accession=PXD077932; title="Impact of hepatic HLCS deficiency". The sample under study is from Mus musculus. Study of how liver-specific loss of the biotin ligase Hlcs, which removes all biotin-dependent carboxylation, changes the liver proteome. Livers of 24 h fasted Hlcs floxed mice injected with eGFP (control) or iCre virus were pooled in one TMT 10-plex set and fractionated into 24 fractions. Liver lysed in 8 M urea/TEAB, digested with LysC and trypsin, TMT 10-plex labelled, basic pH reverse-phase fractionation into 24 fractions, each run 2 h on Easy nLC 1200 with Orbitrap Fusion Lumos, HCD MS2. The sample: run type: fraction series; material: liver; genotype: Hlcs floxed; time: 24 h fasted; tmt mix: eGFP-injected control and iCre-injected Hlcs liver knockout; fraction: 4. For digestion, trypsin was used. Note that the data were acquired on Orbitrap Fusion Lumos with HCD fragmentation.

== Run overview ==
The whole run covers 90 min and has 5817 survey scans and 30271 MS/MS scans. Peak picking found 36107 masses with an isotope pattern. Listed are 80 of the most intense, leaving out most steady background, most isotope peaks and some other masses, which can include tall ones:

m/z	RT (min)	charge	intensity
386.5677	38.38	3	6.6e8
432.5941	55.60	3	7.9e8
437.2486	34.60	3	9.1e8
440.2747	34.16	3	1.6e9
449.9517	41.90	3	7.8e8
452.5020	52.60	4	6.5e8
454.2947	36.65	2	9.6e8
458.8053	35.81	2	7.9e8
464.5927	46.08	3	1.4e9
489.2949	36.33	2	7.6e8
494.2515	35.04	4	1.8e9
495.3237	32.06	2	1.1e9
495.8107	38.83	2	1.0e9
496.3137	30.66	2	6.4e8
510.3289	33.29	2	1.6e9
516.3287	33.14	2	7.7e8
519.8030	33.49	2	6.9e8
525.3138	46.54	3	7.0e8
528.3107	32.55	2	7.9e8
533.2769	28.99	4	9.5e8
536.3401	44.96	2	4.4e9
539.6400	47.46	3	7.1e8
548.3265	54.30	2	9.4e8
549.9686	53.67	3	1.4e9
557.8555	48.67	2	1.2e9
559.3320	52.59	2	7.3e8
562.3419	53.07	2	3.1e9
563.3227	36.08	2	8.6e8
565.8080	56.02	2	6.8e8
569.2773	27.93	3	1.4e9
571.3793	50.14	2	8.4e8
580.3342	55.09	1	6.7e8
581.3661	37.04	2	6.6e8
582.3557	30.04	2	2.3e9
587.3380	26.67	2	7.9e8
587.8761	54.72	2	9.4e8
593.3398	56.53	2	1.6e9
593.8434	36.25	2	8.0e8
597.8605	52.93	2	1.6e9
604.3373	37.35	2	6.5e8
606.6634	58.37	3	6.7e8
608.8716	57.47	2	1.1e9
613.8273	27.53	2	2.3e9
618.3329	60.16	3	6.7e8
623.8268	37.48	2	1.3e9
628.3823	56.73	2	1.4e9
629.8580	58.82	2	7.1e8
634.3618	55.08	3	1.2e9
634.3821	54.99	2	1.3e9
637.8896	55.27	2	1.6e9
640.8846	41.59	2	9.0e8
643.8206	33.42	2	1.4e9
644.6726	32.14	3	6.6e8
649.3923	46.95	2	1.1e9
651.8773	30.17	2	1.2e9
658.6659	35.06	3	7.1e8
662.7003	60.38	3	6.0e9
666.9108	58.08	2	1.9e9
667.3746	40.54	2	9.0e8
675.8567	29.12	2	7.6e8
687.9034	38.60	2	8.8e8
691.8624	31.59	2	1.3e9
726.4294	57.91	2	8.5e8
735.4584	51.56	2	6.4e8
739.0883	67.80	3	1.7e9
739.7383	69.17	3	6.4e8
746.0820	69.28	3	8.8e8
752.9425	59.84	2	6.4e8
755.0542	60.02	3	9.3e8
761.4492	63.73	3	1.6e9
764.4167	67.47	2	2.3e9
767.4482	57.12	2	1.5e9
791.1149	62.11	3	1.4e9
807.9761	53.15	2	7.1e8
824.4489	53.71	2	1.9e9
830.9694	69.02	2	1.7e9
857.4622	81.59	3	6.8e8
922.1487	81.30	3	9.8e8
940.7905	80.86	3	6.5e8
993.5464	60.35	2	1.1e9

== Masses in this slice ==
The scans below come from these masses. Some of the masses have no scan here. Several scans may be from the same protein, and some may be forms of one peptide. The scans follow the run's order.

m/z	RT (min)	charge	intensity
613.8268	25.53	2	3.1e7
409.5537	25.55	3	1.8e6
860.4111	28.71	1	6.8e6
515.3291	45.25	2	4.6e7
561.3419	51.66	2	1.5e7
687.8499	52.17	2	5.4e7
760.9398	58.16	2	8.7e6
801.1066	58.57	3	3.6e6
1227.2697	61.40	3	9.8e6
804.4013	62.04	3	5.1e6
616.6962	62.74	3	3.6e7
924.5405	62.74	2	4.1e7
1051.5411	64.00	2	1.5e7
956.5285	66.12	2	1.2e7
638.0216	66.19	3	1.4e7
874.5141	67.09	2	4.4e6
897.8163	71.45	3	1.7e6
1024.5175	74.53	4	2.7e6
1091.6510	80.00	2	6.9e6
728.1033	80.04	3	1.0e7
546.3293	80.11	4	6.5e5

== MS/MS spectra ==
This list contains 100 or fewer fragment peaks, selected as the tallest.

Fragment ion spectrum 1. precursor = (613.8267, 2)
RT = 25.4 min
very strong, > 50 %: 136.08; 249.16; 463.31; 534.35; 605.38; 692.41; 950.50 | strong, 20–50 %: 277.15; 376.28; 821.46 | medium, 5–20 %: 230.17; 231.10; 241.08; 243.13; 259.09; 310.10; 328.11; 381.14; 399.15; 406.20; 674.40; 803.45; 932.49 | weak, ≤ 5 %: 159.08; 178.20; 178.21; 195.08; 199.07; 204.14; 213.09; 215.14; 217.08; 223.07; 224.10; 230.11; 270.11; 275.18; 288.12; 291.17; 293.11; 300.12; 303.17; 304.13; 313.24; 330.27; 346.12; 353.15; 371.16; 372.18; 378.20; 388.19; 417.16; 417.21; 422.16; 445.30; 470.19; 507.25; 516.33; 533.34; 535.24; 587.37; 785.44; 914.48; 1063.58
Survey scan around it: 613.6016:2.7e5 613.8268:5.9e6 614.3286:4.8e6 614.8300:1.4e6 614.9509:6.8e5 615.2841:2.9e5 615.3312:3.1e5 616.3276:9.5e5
Proposed peptide: YIEESAASK(tmt)
Conf.: 0.99
Runners-up: none
Protein: Mitochondrial proton/calcium exchanger protein (Letm1, Q9Z2I0)
Ions assigned: 136.08 [imm(Y)], 159.08 [int. SA], 199.07 [int. ES-H2O], 215.14 [int. IE-CO], 217.08 [int. ES], 230.11 [int. SAA], 230.17 [whole tag], 231.10 [int. EE-CO], 241.08 [int. EE-H2O], 243.13 [int. IE], 249.16 [a2], 259.09 [int. EE], 270.11 [int. ESA-H2O], 277.15 [b2], 288.12 [int. ESA], 328.11 [int. EES-H2O], 346.12 [int. EES], 372.18 [int. IEE], 376.28 [y1], 378.20 [a3], 388.19 [b3-H2O], 406.20 [b3], 417.16 [int. EESA], 445.30 [y2-H2O], 463.31 [y2], 507.25 [a4], 516.33 [y3-H2O], 534.35 [y3], 535.24 [b4], 587.37 [y4-H2O], 605.38 [y4], 674.40 [y5-H2O], 692.41 [y5], 803.45 [y6-H2O], 821.46 [y6], 932.49 [y7-H2O], 950.50 [y7], 1063.58 [y8]

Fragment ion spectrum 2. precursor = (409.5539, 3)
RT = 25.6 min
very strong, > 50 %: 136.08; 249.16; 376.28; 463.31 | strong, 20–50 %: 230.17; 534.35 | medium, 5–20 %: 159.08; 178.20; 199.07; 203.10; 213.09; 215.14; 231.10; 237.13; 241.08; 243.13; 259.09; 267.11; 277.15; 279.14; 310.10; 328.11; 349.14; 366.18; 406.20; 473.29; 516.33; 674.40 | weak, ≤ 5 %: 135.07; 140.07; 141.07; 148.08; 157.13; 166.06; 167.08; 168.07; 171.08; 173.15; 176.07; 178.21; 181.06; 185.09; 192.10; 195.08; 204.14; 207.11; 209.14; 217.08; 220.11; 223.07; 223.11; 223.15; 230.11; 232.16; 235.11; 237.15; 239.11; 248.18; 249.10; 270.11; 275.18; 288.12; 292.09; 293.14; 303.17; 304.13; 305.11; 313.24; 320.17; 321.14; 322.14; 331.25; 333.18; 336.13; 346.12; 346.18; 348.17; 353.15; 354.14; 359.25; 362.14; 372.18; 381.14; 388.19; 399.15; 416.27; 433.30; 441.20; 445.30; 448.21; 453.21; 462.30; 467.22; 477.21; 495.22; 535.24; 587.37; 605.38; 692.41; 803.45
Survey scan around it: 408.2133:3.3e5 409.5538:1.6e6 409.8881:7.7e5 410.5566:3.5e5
The same neutral mass as scan 1, in a different charge state and at about the same time. Recurring here: that scan's b2, b3, b4, y1, y2, y3, y4 and y5.
Proposed peptide: YIEESAASK(tmt)
Conf.: 0.99
Runners-up: none
Protein: Mitochondrial proton/calcium exchanger protein (Letm1, Q9Z2I0)
Ions assigned: 136.08 [imm(Y)], 141.07 [int. SA-H2O], 159.08 [int. SA], 199.07 [int. ES-H2O], 215.14 [int. IE-CO], 217.08 [int. ES], 223.15 [y2-H2O^2+], 230.11 [int. SAA], 230.17 [whole tag], 231.10 [int. EE-CO], 232.16 [y2^2+], 241.08 [int. EE-H2O], 243.13 [int. IE], 249.16 [a2], 259.09 [int. EE], 270.11 [int. ESA-H2O], 277.15 [b2], 288.12 [int. ESA], 328.11 [int. EES-H2O], 346.12 [int. EES], 359.25 [y1-NH3], 372.18 [int. IEE], 376.28 [y1], 388.19 [b3-H2O], 406.20 [b3], 445.30 [y2-H2O], 463.31 [y2], 516.33 [y3-H2O], 534.35 [y3], 535.24 [b4], 587.37 [y4-H2O], 605.38 [y4], 674.40 [y5-H2O], 692.41 [y5], 803.45 [y6-H2O]

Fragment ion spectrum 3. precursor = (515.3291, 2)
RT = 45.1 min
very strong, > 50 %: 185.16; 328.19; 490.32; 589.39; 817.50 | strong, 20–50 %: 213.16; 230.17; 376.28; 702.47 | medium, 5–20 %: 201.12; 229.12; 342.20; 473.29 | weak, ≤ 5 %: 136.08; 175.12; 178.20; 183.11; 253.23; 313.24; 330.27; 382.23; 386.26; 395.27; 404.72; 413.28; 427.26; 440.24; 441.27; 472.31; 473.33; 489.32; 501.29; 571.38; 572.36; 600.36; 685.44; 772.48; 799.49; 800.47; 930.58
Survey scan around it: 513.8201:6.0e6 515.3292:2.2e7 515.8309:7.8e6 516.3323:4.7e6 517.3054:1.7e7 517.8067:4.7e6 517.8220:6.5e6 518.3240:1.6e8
Proposed peptide: VIDLVNK(tmt)
Conf.: 0.99
Runners-up: none
Protein: Mitochondrial proton/calcium exchanger protein (Letm1, Q9Z2I0)
Ions assigned: 185.16 [a2], 201.12 [int. ID-CO], 213.16 [b2], 229.12 [int. ID], 230.17 [whole tag], 328.19 [b3], 342.20 [int. IDL], 376.28 [y1], 413.28 [a4], 441.27 [b4], 472.31 [y2-H2O], 473.29 [y2-NH3], 490.32 [y2], 571.38 [y3-H2O], 572.36 [y3-NH3], 589.39 [y3], 685.44 [y4-NH3], 702.47 [y4], 799.49 [y5-H2O], 800.47 [y5-NH3], 817.50 [y5], 930.58 [y6]

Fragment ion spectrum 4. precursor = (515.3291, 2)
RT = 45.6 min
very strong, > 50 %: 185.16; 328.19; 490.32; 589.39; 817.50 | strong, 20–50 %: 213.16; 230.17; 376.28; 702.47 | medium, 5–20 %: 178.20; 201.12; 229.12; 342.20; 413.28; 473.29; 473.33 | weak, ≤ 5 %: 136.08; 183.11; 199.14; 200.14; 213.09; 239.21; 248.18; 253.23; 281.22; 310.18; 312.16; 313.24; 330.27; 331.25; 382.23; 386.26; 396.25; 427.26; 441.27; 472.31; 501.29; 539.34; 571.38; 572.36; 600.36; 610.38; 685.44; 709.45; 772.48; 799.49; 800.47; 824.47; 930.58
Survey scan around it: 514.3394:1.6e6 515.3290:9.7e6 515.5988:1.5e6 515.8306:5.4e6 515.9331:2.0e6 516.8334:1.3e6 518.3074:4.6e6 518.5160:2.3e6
The same precursor as scan 3. Shared peaks include scan 3's b3, b4, y1, y2, y3, y4, y5 and y6.
Proposed peptide: VIDLVNK(tmt)
Conf.: 0.99
Runners-up: none
Protein: Mitochondrial proton/calcium exchanger protein (Letm1, Q9Z2I0)
Ions assigned: 185.16 [a2], 201.12 [int. ID-CO], 213.16 [b2], 229.12 [int. ID], 230.17 [whole tag], 310.18 [b3-H2O], 328.19 [b3], 342.20 [int. IDL], 376.28 [y1], 413.28 [a4], 441.27 [b4], 472.31 [y2-H2O], 473.29 [y2-NH3], 490.32 [y2], 571.38 [y3-H2O], 572.36 [y3-NH3], 589.39 [y3], 685.44 [y4-NH3], 702.47 [y4], 799.49 [y5-H2O], 800.47 [y5-NH3], 817.50 [y5], 930.58 [y6]

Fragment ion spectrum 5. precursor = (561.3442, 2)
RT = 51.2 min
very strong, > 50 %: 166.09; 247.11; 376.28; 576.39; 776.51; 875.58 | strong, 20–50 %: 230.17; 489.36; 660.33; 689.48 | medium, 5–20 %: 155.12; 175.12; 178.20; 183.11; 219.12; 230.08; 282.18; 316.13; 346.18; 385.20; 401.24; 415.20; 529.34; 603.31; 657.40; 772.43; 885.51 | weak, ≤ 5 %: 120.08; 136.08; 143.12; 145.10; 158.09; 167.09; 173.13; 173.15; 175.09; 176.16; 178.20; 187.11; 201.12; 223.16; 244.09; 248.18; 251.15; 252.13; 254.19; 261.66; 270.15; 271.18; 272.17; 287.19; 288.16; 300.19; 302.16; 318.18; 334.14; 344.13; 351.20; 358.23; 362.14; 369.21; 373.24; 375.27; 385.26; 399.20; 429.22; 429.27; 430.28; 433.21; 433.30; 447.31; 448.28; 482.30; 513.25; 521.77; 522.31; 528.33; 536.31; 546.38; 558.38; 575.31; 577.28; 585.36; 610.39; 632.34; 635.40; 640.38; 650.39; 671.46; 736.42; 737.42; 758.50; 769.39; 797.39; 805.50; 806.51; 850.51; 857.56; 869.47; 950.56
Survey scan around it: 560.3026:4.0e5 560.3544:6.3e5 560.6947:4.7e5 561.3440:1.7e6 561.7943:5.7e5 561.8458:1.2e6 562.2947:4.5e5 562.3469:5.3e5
Proposed peptide: VM(ox)VSISLK(tmt)
Conf.: 0.99
Runners-up: none
Protein: Actin-related protein 2/3 complex subunit 2 (Arpc2, Q9CVB6)
Ions assigned: 173.13 [int. SI-CO], 183.11 [b2-CH4SO], 187.11 [int. VS], 201.12 [int. SI], 219.12 [a2], 230.17 [whole tag], 247.11 [b2], 270.15 [int. SIS-H2O], 282.18 [b3-CH4SO], 288.16 [int. SIS], 300.19 [int. VSI], 316.13 [int. M(ox)VS-H2O], 318.18 [a3], 334.14 [int. M(ox)VS], 346.18 [b3], 369.21 [b4-CH4SO], 376.28 [y1], 415.20 [b4-H2O], 433.21 [b4], 482.30 [b5-CH4SO], 489.36 [y2], 529.34 [p-CH4SO^2+], 558.38 [y3-H2O], 576.39 [y3], 671.46 [y4-H2O], 689.48 [y4], 758.50 [y5-H2O], 776.51 [y5], 857.56 [y6-H2O], 875.58 [y6]

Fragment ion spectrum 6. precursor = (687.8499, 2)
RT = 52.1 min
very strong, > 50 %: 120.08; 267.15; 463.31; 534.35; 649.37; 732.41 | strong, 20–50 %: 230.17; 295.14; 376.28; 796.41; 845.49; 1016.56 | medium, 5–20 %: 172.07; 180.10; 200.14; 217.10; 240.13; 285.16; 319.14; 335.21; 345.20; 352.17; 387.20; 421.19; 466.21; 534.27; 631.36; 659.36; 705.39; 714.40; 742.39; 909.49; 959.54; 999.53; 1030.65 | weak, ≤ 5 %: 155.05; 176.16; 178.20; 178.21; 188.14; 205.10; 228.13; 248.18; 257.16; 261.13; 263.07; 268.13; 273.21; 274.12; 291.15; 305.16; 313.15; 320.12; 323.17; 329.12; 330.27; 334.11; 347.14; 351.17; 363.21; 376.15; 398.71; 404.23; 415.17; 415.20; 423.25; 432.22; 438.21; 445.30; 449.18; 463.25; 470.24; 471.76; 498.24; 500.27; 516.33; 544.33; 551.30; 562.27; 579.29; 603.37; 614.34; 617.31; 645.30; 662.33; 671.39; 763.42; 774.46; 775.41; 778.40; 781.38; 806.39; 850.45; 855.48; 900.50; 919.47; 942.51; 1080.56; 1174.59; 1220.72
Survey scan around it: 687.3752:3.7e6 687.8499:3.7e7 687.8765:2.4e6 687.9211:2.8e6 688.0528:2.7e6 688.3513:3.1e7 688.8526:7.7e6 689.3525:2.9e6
Proposed peptide: FFGNLM(ox)DASK(tmt)
Conf.: 0.99
Runners-up: none
Protein: Phosphoglucomutase-1 (Pgm1, Q9D0F9)
Ions assigned: 120.08 [imm(F)], 172.07 [int. GN], 200.14 [int. NL-CO], 205.10 [int. FG], 228.13 [int. NL], 230.17 [whole tag], 261.13 [int. LM(ox)], 263.07 [int. M(ox)D], 267.15 [a2], 285.16 [int. GNL], 295.14 [b2], 319.14 [int. FGN], 334.11 [int. M(ox)DA], 352.17 [b3], 376.15 [int. LM(ox)D], 376.28 [y1], 398.71 [y5^2+], 432.22 [int. FGNL], 438.21 [a4], 445.30 [y2-H2O], 449.18 [b4-NH3], 463.31 [y2], 466.21 [b4], 516.33 [y3-H2O], 534.35 [y3], 551.30 [a5], 562.27 [b5-NH3], 579.29 [b5], 631.36 [y4-H2O], 649.37 [y4], 662.33 [b6-CH4SO], 732.41 [y5-CH4SO], 778.40 [y5-H2O], 796.41 [y5], 845.49 [y6-CH4SO], 909.49 [y6], 959.54 [y7-CH4SO], 1016.56 [y8-CH4SO], 1080.56 [y8]

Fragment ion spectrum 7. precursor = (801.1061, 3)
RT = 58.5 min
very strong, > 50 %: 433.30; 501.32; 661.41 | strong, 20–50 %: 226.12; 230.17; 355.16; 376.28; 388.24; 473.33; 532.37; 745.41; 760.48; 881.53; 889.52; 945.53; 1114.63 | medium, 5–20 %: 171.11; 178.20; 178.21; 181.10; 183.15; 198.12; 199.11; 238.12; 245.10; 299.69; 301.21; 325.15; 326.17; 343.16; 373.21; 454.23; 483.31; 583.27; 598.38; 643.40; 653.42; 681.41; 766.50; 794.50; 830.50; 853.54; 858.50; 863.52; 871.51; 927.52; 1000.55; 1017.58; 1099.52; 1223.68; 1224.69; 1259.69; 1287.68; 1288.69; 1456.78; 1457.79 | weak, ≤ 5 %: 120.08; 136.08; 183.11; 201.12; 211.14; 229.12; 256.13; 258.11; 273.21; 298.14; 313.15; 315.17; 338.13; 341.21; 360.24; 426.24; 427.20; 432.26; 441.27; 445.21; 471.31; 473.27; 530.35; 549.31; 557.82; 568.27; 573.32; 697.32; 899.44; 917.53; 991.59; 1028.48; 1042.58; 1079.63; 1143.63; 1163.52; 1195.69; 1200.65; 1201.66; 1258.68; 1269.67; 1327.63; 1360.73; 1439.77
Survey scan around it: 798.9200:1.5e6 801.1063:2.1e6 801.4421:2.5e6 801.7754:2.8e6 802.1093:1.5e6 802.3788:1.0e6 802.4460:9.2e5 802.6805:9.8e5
Proposed peptide: (tmt)-ASLPM(ox)LSPTGSPQEVEVGK(tmt)
Conf.: 0.99
Runners-up: none
Protein: C-type lectin domain family 2 member D (Clec2d, Q91V08)
Ions assigned: 171.11 [int. PT-CO], 181.10 [int. PT-H2O], 183.11 [int. SL-H2O], 183.15 [int. LP-CO], 198.12 [int. PQ-CO], 199.11 [int. PT], 201.12 [int. SL], 211.14 [int. LP], 226.12 [int. PQ], 229.12 [int. EV], 230.17 [whole tag], 238.12 [int. PTG-H2O], 245.10 [int. PM(ox)], 256.13 [int. PTG], 258.11 [int. QE], 273.21 [a1], 301.21 [b1], 313.15 [int. SPQ], 343.16 [int. SPTG], 355.16 [int. PQE], 360.24 [a2], 376.28 [y1], 388.24 [b2], 433.30 [y2], 445.21 [int. SLPM(ox)], 454.23 [int. PQEV], 473.33 [a3], 483.31 [b3-H2O], 501.32 [b3], 532.37 [y3], 557.82 [y8^2+], 568.27 [int. PTGSPQ], 583.27 [int. PQEVE], 598.38 [b4], 643.40 [y4-H2O], 661.41 [y4], 681.41 [b5-CH4SO], 745.41 [b5], 760.48 [y5], 794.50 [b6-CH4SO], 830.50 [a6], 858.50 [b6], 871.51 [y6-H2O], 881.53 [b7-CH4SO], 889.52 [y6], 917.53 [a7], 927.52 [b7-H2O], 945.53 [b7], 1000.55 [y7-NH3], 1017.58 [y7], 1042.58 [b8], 1079.63 [b9-CH4SO], 1114.63 [y8], 1143.63 [b9], 1200.65 [b10], 1201.66 [y9], 1223.68 [b11-CH4SO], 1224.69 [b11-CH4SO 13C], 1258.68 [y10], 1259.69 [a11], 1269.67 [b11-H2O], 1287.68 [b11], 1288.69 [b11 13C], 1456.78 [y12], 1457.79 [y12 13C]

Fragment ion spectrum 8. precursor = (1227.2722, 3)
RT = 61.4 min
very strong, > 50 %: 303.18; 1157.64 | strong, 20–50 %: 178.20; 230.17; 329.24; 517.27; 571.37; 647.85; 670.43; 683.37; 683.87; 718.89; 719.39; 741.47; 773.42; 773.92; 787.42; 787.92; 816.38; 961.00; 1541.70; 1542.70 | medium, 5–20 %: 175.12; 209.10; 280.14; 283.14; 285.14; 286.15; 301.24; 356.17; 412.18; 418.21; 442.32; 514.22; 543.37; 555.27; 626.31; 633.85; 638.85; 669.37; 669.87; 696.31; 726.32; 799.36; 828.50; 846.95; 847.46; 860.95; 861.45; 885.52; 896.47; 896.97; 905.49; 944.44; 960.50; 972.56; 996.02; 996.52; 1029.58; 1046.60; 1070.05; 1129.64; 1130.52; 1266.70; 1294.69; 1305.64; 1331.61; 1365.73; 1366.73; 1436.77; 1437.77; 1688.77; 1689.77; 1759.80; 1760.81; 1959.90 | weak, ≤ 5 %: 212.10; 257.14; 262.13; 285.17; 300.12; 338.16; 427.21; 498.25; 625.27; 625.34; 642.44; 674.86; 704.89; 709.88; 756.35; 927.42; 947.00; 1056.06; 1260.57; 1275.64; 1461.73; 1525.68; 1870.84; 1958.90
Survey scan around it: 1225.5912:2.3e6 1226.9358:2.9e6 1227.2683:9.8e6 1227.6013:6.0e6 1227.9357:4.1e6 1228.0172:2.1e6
Proposed peptide: unidentified
A peptide near this m/z would explain some peaks: (tmt)-VLEVASGSGQHAAHFAQAFPNAEWQPSDVDQR (3+), giving 175.12 [y1], 303.18 [y2], 418.21 [y3], 442.32 [b2], 517.27 [y4], 571.37 [b3], 670.43 [b4], 741.47 [b5], 816.38 [y7], 828.50 [b6], 885.52 [b7], 944.44 [y8], 972.56 [b8], 1029.58 [b9], 1130.52 [y9], 1157.64 [b10], 1294.69 [b11], 1365.73 [b12], 1436.77 [b13], 1541.70 [y13], 1688.77 [y14], 1759.80 [y15], 1958.90 [y17]

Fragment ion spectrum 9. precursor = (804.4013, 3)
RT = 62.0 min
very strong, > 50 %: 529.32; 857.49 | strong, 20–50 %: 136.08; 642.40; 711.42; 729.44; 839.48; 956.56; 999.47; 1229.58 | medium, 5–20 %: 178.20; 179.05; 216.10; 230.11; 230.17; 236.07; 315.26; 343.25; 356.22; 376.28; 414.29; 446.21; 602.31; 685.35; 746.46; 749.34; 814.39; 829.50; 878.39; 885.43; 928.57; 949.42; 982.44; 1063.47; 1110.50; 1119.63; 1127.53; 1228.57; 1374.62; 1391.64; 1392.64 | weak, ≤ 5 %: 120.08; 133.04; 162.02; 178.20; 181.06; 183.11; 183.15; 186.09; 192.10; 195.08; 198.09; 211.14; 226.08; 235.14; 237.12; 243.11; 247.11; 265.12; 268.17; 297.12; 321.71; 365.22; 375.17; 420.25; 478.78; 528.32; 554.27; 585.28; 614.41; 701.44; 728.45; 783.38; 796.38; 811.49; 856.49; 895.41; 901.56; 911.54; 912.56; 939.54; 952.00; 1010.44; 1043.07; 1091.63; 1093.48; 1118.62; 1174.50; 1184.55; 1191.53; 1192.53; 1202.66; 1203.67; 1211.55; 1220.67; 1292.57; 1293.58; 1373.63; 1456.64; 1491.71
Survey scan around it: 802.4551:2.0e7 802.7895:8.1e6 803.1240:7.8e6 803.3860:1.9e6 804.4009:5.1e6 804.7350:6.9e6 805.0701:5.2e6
Proposed peptide: (tmt)-IADISQVYTQNAEM(ox)RPLGC(cam)
Conf.: 0.99
Runners-up: none
Protein: Proteasome subunit alpha type-6 (Psma6, Q9QUM9)
Ions assigned: 133.04 [imm(C(cam))], 136.08 [imm(Y)], 179.05 [y1], 183.15 [int. PL-CO], 186.09 [int. NA], 198.09 [int. SQ-H2O], 211.14 [int. PL], 216.10 [int. SQ], 230.11 [int. TQ], 230.17 [whole tag], 236.07 [y2], 237.12 [int. YT-CO], 243.11 [int. QN], 247.11 [int. YT-H2O], 265.12 [int. YT], 268.17 [int. PLG], 315.26 [a1], 343.25 [b1], 414.29 [b2], 446.21 [y4], 529.32 [b3], 585.28 [y5-NH3], 602.31 [y5], 614.41 [a4], 642.40 [b4], 685.35 [y6-CH4SO], 701.44 [a5], 711.42 [b5-H2O], 729.44 [b5], 749.34 [y6], 814.39 [y7-CH4SO], 829.50 [a6], 839.48 [b6-H2O], 857.49 [b6], 878.39 [y7], 885.43 [y8-CH4SO], 928.57 [a7], 939.54 [b7-NH3], 949.42 [y8], 956.56 [b7], 999.47 [y9-CH4SO], 1063.47 [y9], 1091.63 [a8], 1119.63 [b8], 1127.53 [y10-CH4SO], 1174.50 [y10-NH3], 1191.53 [y10], 1202.66 [b9-H2O], 1203.67 [b9-H2O 13C], 1220.67 [b9], 1228.57 [y11-CH4SO], 1229.58 [y11-CH4SO 13C], 1292.57 [y11], 1293.58 [y11 13C], 1391.64 [y12-CH4SO], 1392.64 [y12-CH4SO 13C]

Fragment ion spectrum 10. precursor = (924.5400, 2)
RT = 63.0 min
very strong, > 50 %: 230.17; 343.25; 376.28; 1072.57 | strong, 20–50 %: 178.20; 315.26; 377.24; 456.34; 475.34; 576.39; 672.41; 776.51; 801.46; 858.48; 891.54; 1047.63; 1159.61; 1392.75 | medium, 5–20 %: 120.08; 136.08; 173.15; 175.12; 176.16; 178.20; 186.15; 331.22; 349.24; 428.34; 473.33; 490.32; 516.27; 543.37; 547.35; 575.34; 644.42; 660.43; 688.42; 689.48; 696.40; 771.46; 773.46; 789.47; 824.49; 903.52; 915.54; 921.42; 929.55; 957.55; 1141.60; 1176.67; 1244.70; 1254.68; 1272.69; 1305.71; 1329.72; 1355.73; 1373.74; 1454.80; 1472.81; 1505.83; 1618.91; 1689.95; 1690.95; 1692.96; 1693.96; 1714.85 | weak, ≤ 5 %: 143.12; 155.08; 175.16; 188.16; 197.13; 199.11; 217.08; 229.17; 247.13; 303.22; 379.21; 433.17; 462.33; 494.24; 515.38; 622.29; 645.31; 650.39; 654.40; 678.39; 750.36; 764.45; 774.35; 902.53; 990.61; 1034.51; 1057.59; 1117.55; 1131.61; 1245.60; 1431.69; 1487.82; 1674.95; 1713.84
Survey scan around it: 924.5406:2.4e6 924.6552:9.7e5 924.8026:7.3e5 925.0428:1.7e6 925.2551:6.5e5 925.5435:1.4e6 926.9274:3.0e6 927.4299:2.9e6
Proposed peptide: (tmt)-LISEEGVDSLTVK(tmt)
Conf.: 0.99
Runners-up: none
Protein: Mitochondrial proton/calcium exchanger protein (Letm1, Q9Z2I0)
Ions assigned: 217.08 [int. SE], 230.17 [whole tag], 315.26 [a1], 343.25 [b1], 376.28 [y1], 428.34 [a2], 456.34 [b2], 475.34 [y2], 515.38 [a3], 543.37 [b3], 576.39 [y3], 644.42 [a4], 654.40 [b4-H2O], 672.41 [b4], 689.48 [y4], 773.46 [a5], 776.51 [y5], 801.46 [b5], 858.48 [b6], 891.54 [y6], 915.54 [p-H2O^2+], 929.55 [a7], 957.55 [b7], 990.61 [y7], 1047.63 [y8], 1072.57 [b8], 1131.61 [a9], 1141.60 [b9-H2O], 1159.61 [b9], 1176.67 [y9], 1244.70 [a10], 1254.68 [b10-H2O], 1272.69 [b10], 1305.71 [y10], 1355.73 [b11-H2O], 1373.74 [b11], 1392.75 [y11], 1454.80 [b12-H2O], 1472.81 [b12], 1487.82 [y12-H2O], 1505.83 [y12]

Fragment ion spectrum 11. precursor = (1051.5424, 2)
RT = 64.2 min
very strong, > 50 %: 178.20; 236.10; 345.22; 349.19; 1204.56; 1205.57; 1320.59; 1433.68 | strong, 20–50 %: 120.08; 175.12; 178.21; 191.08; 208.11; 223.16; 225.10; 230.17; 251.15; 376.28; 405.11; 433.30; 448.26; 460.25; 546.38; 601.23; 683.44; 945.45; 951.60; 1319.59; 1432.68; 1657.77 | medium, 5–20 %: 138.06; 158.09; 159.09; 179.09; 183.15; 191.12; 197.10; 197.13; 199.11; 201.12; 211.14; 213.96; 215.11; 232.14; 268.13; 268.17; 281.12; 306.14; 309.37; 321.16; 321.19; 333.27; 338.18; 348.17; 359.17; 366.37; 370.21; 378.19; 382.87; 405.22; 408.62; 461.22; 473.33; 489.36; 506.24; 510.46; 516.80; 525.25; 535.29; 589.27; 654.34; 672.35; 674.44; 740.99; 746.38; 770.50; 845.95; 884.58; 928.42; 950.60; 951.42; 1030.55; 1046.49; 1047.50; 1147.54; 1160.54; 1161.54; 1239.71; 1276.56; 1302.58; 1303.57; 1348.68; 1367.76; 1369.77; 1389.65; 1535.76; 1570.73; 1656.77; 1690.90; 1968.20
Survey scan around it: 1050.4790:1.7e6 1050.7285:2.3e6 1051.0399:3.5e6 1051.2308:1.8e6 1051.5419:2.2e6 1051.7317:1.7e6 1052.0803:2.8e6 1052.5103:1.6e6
Proposed peptide: no peptide assigned

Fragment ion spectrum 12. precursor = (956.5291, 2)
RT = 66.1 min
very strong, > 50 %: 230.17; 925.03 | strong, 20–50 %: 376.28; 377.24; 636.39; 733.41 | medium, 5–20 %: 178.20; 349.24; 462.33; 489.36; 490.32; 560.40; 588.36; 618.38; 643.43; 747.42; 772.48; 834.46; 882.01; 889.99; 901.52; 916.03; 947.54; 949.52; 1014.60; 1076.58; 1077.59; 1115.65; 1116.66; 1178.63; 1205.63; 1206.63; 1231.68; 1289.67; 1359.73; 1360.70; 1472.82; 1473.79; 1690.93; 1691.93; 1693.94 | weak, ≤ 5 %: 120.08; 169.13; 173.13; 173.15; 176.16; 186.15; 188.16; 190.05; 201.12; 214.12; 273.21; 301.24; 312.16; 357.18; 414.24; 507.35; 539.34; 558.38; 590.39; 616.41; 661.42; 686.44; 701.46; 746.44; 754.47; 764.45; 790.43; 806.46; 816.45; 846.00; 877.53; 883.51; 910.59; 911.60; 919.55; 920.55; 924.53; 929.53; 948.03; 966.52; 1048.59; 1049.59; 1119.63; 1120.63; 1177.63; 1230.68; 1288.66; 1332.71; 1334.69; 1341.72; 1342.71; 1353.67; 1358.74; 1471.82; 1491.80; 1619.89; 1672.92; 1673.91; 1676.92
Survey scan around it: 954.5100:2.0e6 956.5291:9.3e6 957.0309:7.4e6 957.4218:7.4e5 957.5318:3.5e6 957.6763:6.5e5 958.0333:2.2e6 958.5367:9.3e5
Proposed peptide: (tmt)-FLQDTIEEM(ox)ALK(tmt)
Conf.: 0.99
Runners-up: none
Protein: Mitochondrial proton/calcium exchanger protein (Letm1, Q9Z2I0)
Ions assigned: 120.08 [imm(F)], 230.17 [whole tag], 349.24 [a1], 357.18 [int. LQD], 376.28 [y1], 377.24 [b1], 462.33 [a2], 489.36 [y2], 490.32 [b2], 560.40 [y3], 590.39 [a3], 618.38 [b3], 643.43 [y4-CH4SO], 733.41 [b4], 772.48 [y5-CH4SO], 806.46 [a5], 816.45 [b5-H2O], 834.46 [b5], 901.52 [y6-CH4SO], 919.55 [a6], 920.55 [a6 13C], 924.53 [p-CH4SO^2+], 929.53 [b6-H2O], 947.54 [b6], 1014.60 [y7-CH4SO], 1048.59 [a7], 1076.58 [b7], 1115.65 [y8-CH4SO], 1116.66 [y8-CH4SO 13C], 1177.63 [a8], 1205.63 [b8], 1230.68 [y9-CH4SO], 1231.68 [y9-CH4SO 13C], 1288.66 [b9-CH4SO], 1358.74 [y10-CH4SO], 1471.82 [y11-CH4SO]

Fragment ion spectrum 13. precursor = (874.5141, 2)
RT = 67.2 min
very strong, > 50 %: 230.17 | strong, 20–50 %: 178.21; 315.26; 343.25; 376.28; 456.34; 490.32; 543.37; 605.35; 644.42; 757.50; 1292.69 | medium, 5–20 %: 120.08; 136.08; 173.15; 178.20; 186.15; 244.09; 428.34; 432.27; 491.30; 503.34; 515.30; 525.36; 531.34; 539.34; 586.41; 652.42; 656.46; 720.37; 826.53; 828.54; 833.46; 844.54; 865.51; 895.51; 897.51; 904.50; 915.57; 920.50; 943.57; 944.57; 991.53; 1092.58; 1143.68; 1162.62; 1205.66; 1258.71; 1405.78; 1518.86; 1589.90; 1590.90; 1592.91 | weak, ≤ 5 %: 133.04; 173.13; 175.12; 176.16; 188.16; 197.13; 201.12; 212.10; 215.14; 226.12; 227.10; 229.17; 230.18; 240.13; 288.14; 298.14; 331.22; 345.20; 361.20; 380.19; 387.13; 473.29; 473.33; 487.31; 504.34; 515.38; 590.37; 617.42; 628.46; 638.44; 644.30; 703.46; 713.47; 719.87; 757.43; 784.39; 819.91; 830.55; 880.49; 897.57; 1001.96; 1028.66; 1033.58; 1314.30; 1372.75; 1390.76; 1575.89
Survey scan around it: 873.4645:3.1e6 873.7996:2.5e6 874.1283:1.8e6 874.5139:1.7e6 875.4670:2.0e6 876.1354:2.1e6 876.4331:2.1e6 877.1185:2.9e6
Proposed peptide: (tmt)-LISLTSALDDNK(tmt)
Conf.: 0.99
Runners-up: none
Protein: Mitochondrial proton/calcium exchanger protein (Letm1, Q9Z2I0)
Ions assigned: 173.13 [int. IS-CO], 197.13 [int. LT-H2O], 201.12 [int. IS], 215.14 [int. LT], 230.17 [whole tag], 315.26 [a1], 343.25 [b1], 376.28 [y1], 428.34 [a2], 456.34 [b2], 473.29 [y2-NH3], 490.32 [y2], 515.38 [a3], 525.36 [b3-H2O], 543.37 [b3], 605.35 [y3], 628.46 [a4], 638.44 [b4-H2O], 656.46 [b4], 720.37 [y4], 757.50 [b5], 826.53 [b6-H2O], 833.46 [y5], 844.54 [b6], 865.51 [p-H2O^2+], 897.57 [b7-H2O], 904.50 [y6], 915.57 [b7], 991.53 [y7], 1028.66 [b8], 1092.58 [y8], 1143.68 [b9], 1205.66 [y9], 1258.71 [b10], 1292.69 [y10], 1372.75 [b11], 1405.78 [y11]
Apparently also in the isolation window: (tmt)-TTVLLADM(ox)NDFGTVNEIYK(tmt) (3+), giving 432.27 [b2], 531.34 [b3], 539.34 [y2], 644.42 [b4], 652.42 [y3], 828.54 [b6], 895.51 [y5], 943.57 [b7]

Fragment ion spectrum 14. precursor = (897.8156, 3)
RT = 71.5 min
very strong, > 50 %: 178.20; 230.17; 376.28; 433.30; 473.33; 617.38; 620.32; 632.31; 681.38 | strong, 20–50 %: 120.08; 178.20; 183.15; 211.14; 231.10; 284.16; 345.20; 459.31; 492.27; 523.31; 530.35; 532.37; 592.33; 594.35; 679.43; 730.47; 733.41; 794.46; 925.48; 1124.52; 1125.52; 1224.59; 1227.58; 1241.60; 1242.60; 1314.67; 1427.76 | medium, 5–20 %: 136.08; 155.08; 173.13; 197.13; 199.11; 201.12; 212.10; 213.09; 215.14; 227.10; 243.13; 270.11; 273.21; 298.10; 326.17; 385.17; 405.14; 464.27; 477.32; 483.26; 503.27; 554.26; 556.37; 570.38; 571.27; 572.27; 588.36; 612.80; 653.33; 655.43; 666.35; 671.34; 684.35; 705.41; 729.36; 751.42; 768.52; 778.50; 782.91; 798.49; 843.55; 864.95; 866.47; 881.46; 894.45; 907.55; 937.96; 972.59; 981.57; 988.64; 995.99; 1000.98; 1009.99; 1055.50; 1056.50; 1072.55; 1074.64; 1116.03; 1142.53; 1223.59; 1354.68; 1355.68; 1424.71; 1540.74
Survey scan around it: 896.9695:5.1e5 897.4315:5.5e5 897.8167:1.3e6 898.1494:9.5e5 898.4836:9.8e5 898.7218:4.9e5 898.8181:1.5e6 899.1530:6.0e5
Proposed peptide: LGPSQSTPTGESVISITELISAM(ox)K(tmt)
Conf.: 0.99
Runners-up: none
Protein: Mitochondrial proton/calcium exchanger protein (Letm1, Q9Z2I0)
Ions assigned: 230.17 [whole tag], 376.28 [y1], 385.17 [int. PTGE], 459.31 [y2-CH4SO], 483.26 [b5], 523.31 [y2], 530.35 [y3-CH4SO], 571.27 [int. PTGESV], 594.35 [y3], 617.38 [y4-CH4SO], 653.33 [b7-H2O], 671.34 [b7], 681.38 [y4], 730.47 [y5-CH4SO], 794.46 [y5], 843.55 [y6-CH4SO], 907.55 [y6], 972.59 [y7-CH4SO], 1055.50 [b11], 1056.50 [b11 13C], 1124.52 [b12-H2O], 1125.52 [b12-H2O 13C], 1142.53 [b12], 1223.59 [b13-H2O], 1241.60 [b13], 1242.60 [b13 13C], 1354.68 [b14], 1355.68 [b14 13C]

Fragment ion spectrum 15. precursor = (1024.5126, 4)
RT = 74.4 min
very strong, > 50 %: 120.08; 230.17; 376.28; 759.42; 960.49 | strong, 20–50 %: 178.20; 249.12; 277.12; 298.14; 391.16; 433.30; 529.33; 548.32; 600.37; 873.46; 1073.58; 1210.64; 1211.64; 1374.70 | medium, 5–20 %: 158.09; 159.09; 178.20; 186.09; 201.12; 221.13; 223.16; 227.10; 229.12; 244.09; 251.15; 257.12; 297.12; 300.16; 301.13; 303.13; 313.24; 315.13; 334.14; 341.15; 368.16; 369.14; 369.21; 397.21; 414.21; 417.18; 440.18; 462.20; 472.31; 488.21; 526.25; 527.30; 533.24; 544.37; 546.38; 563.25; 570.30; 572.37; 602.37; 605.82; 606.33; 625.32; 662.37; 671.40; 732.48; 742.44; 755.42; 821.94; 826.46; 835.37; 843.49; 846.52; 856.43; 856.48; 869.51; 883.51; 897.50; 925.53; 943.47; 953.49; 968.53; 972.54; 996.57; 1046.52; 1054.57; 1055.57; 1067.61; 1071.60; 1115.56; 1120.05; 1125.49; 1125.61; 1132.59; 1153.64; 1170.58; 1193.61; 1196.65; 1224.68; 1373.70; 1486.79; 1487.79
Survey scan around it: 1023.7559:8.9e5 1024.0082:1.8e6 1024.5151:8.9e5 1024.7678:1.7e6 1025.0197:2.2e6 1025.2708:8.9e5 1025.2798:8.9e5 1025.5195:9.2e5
Proposed peptide: FENAAAGNK(tmt)PEAVEVTFADFDGVLYHISNPNGDK(tmt)
Conf.: 0.90
Runners-up: none
Protein: Actin-related protein 2/3 complex subunit 2 (Arpc2, Q9CVB6)
Ions assigned: 120.08 [imm(F)], 158.09 [int. NA-CO], 186.09 [int. NA], 201.12 [int. VT], 223.16 [int. HI-CO], 227.10 [int. PE], 229.12 [int. VE], 230.17 [whole tag], 244.09 [int. EN], 249.12 [a2], 251.15 [int. HI], 257.12 [int. NAA], 277.12 [b2], 297.12 [int. ENA-H2O], 298.14 [int. PEA], 300.16 [int. EAV], 301.13 [int. YH], 315.13 [int. ENA], 334.14 [int. FAD], 376.28 [y1], 391.16 [b3], 397.21 [int. PEAV], 414.21 [int. LYH], 462.20 [b4], 472.31 [int. NK(tmt)], 526.25 [int. PEAVE], 527.30 [int. LYHI], 529.33 [int. GNK(tmt)], 533.24 [b5], 548.32 [y3], 600.37 [int. AGNK(tmt)], 605.82 [y9^2+], 606.33 [b10-H2O^2+], 625.32 [int. PEAVEV], 662.37 [y4], 759.42 [y5], 821.94 [y13^2+], 873.46 [y6], 943.47 [y7-NH3], 960.49 [y7], 1055.57 [y8-H2O], 1073.58 [y8], 1115.56 [b9-NH3], 1132.59 [b9], 1193.61 [y9-NH3], 1210.64 [y9], 1211.64 [b10-H2O], 1373.70 [y10], 1374.70 [y10 13C], 1486.79 [y11], 1487.79 [y11 13C]

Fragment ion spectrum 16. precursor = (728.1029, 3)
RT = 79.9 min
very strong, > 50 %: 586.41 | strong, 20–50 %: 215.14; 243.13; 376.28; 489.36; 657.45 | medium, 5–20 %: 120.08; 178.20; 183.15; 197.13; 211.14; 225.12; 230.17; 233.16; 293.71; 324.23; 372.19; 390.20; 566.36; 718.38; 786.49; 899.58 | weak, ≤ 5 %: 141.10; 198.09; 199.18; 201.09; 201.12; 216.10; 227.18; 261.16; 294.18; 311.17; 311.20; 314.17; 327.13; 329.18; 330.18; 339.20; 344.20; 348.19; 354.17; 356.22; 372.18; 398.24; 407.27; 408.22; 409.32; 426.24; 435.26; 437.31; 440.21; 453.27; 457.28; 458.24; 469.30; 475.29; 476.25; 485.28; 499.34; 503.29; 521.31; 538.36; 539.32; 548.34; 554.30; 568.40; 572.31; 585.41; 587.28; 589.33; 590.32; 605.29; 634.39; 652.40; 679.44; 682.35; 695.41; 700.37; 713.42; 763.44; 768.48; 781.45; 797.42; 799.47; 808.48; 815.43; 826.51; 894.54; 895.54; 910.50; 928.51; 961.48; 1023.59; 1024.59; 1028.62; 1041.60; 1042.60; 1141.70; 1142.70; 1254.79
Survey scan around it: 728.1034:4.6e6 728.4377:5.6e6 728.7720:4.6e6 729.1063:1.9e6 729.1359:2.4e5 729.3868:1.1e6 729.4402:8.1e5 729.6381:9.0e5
Proposed peptide: EIFLSQPILLELEAPLK(tmt)
Conf.: 0.99
Runners-up: none
Protein: Serine/threonine-protein phosphatase PP1-alpha catalytic subunit (Ppp1ca, P62137) (or a close relative)
Ions assigned: 120.08 [imm(F)], 183.15 [int. PI-CO], 198.09 [int. SQ-H2O], 199.18 [int. IL-CO], 201.09 [int. EA], 201.12 [int. LS], 211.14 [int. PI], 215.14 [a2], 216.10 [int. SQ], 225.12 [b2-H2O], 227.18 [int. IL], 230.17 [whole tag], 233.16 [int. IF-CO], 243.13 [b2], 261.16 [int. IF], 293.71 [y3^2+], 311.17 [int. LSQ-H2O], 314.17 [int. LEA], 324.23 [int. PIL], 329.18 [int. LSQ], 330.18 [int. FLS-H2O], 339.20 [int. QPI], 348.19 [int. FLS], 354.17 [int. ELE-H2O], 356.22 [int. LLE], 372.18 [int. ELE], 372.19 [b3-H2O], 376.28 [y1], 390.20 [b3], 426.24 [int. LSQP], 437.31 [int. PILL], 469.30 [int. ILLE], 475.29 [a4], 476.25 [int. FLSQ], 485.28 [b4-H2O], 489.36 [y2], 503.29 [b4], 566.36 [int. PILLE], 568.40 [y3-H2O], 572.31 [b5-H2O], 586.41 [y3], 590.32 [b5], 657.45 [y4], 679.44 [int. PILLEL], 700.37 [b6-H2O], 718.38 [b6], 768.48 [y5-H2O], 786.49 [y5], 797.42 [b7-H2O], 815.43 [b7], 899.58 [y6], 910.50 [b8-H2O], 928.51 [b8], 1023.59 [b9-H2O], 1024.59 [b9-H2O 13C], 1028.62 [y7], 1041.60 [b9], 1042.60 [b9 13C], 1141.70 [y8], 1142.70 [y8 13C], 1254.79 [y9]

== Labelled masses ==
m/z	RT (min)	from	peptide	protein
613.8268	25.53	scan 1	YIEESAASK(tmt)	Letm1
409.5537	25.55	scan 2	YIEESAASK(tmt)	Letm1
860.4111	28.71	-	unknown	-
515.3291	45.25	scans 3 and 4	VIDLVNK(tmt)	Letm1
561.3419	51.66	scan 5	VM(ox)VSISLK(tmt)	Arpc2
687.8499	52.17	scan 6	FFGNLM(ox)DASK(tmt)	Pgm1
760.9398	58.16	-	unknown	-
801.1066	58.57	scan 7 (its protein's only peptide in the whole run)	(tmt)-ASLPM(ox)LSPTGSPQEVEVGK(tmt)	Clec2d (rests on one peptide)
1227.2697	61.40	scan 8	unknown	-
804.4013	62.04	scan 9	(tmt)-IADISQVYTQNAEM(ox)RPLGC(cam)	Psma6
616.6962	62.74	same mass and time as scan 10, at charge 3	(tmt)-LISEEGVDSLTVK(tmt)	Letm1
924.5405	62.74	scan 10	(tmt)-LISEEGVDSLTVK(tmt)	Letm1
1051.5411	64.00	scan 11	unknown	-
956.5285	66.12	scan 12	(tmt)-FLQDTIEEM(ox)ALK(tmt)	Letm1
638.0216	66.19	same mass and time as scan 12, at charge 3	(tmt)-FLQDTIEEM(ox)ALK(tmt)	Letm1
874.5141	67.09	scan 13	(tmt)-LISLTSALDDNK(tmt)	Letm1
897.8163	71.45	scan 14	LGPSQSTPTGESVISITELISAM(ox)K(tmt)	Letm1
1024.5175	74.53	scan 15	FENAAAGNK(tmt)PEAVEVTFADFDGVLYHISNPNGDK(tmt)	Arpc2
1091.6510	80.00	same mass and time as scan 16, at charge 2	EIFLSQPILLELEAPLK(tmt)	Ppp1ca (or a close relative)
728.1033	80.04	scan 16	EIFLSQPILLELEAPLK(tmt)	Ppp1ca (or a close relative)
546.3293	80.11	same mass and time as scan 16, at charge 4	EIFLSQPILLELEAPLK(tmt)	Ppp1ca (or a close relative)

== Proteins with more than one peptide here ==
- Scans 1, 2, 3, 4, 10, 12, 13 and 14: 6 peptides of Mitochondrial proton/calcium exchanger protein (Letm1, Q9Z2I0). These scans cover residues 262-273, 360-372, 597-605, 634-657, 667-678 and 690-696 of its 738 residues.
- Scans 5 and 15: 2 peptides of Actin-related protein 2/3 complex subunit 2 (Arpc2, Q9CVB6). These scans cover residues 19-52 and 55-62 of its 300 residues.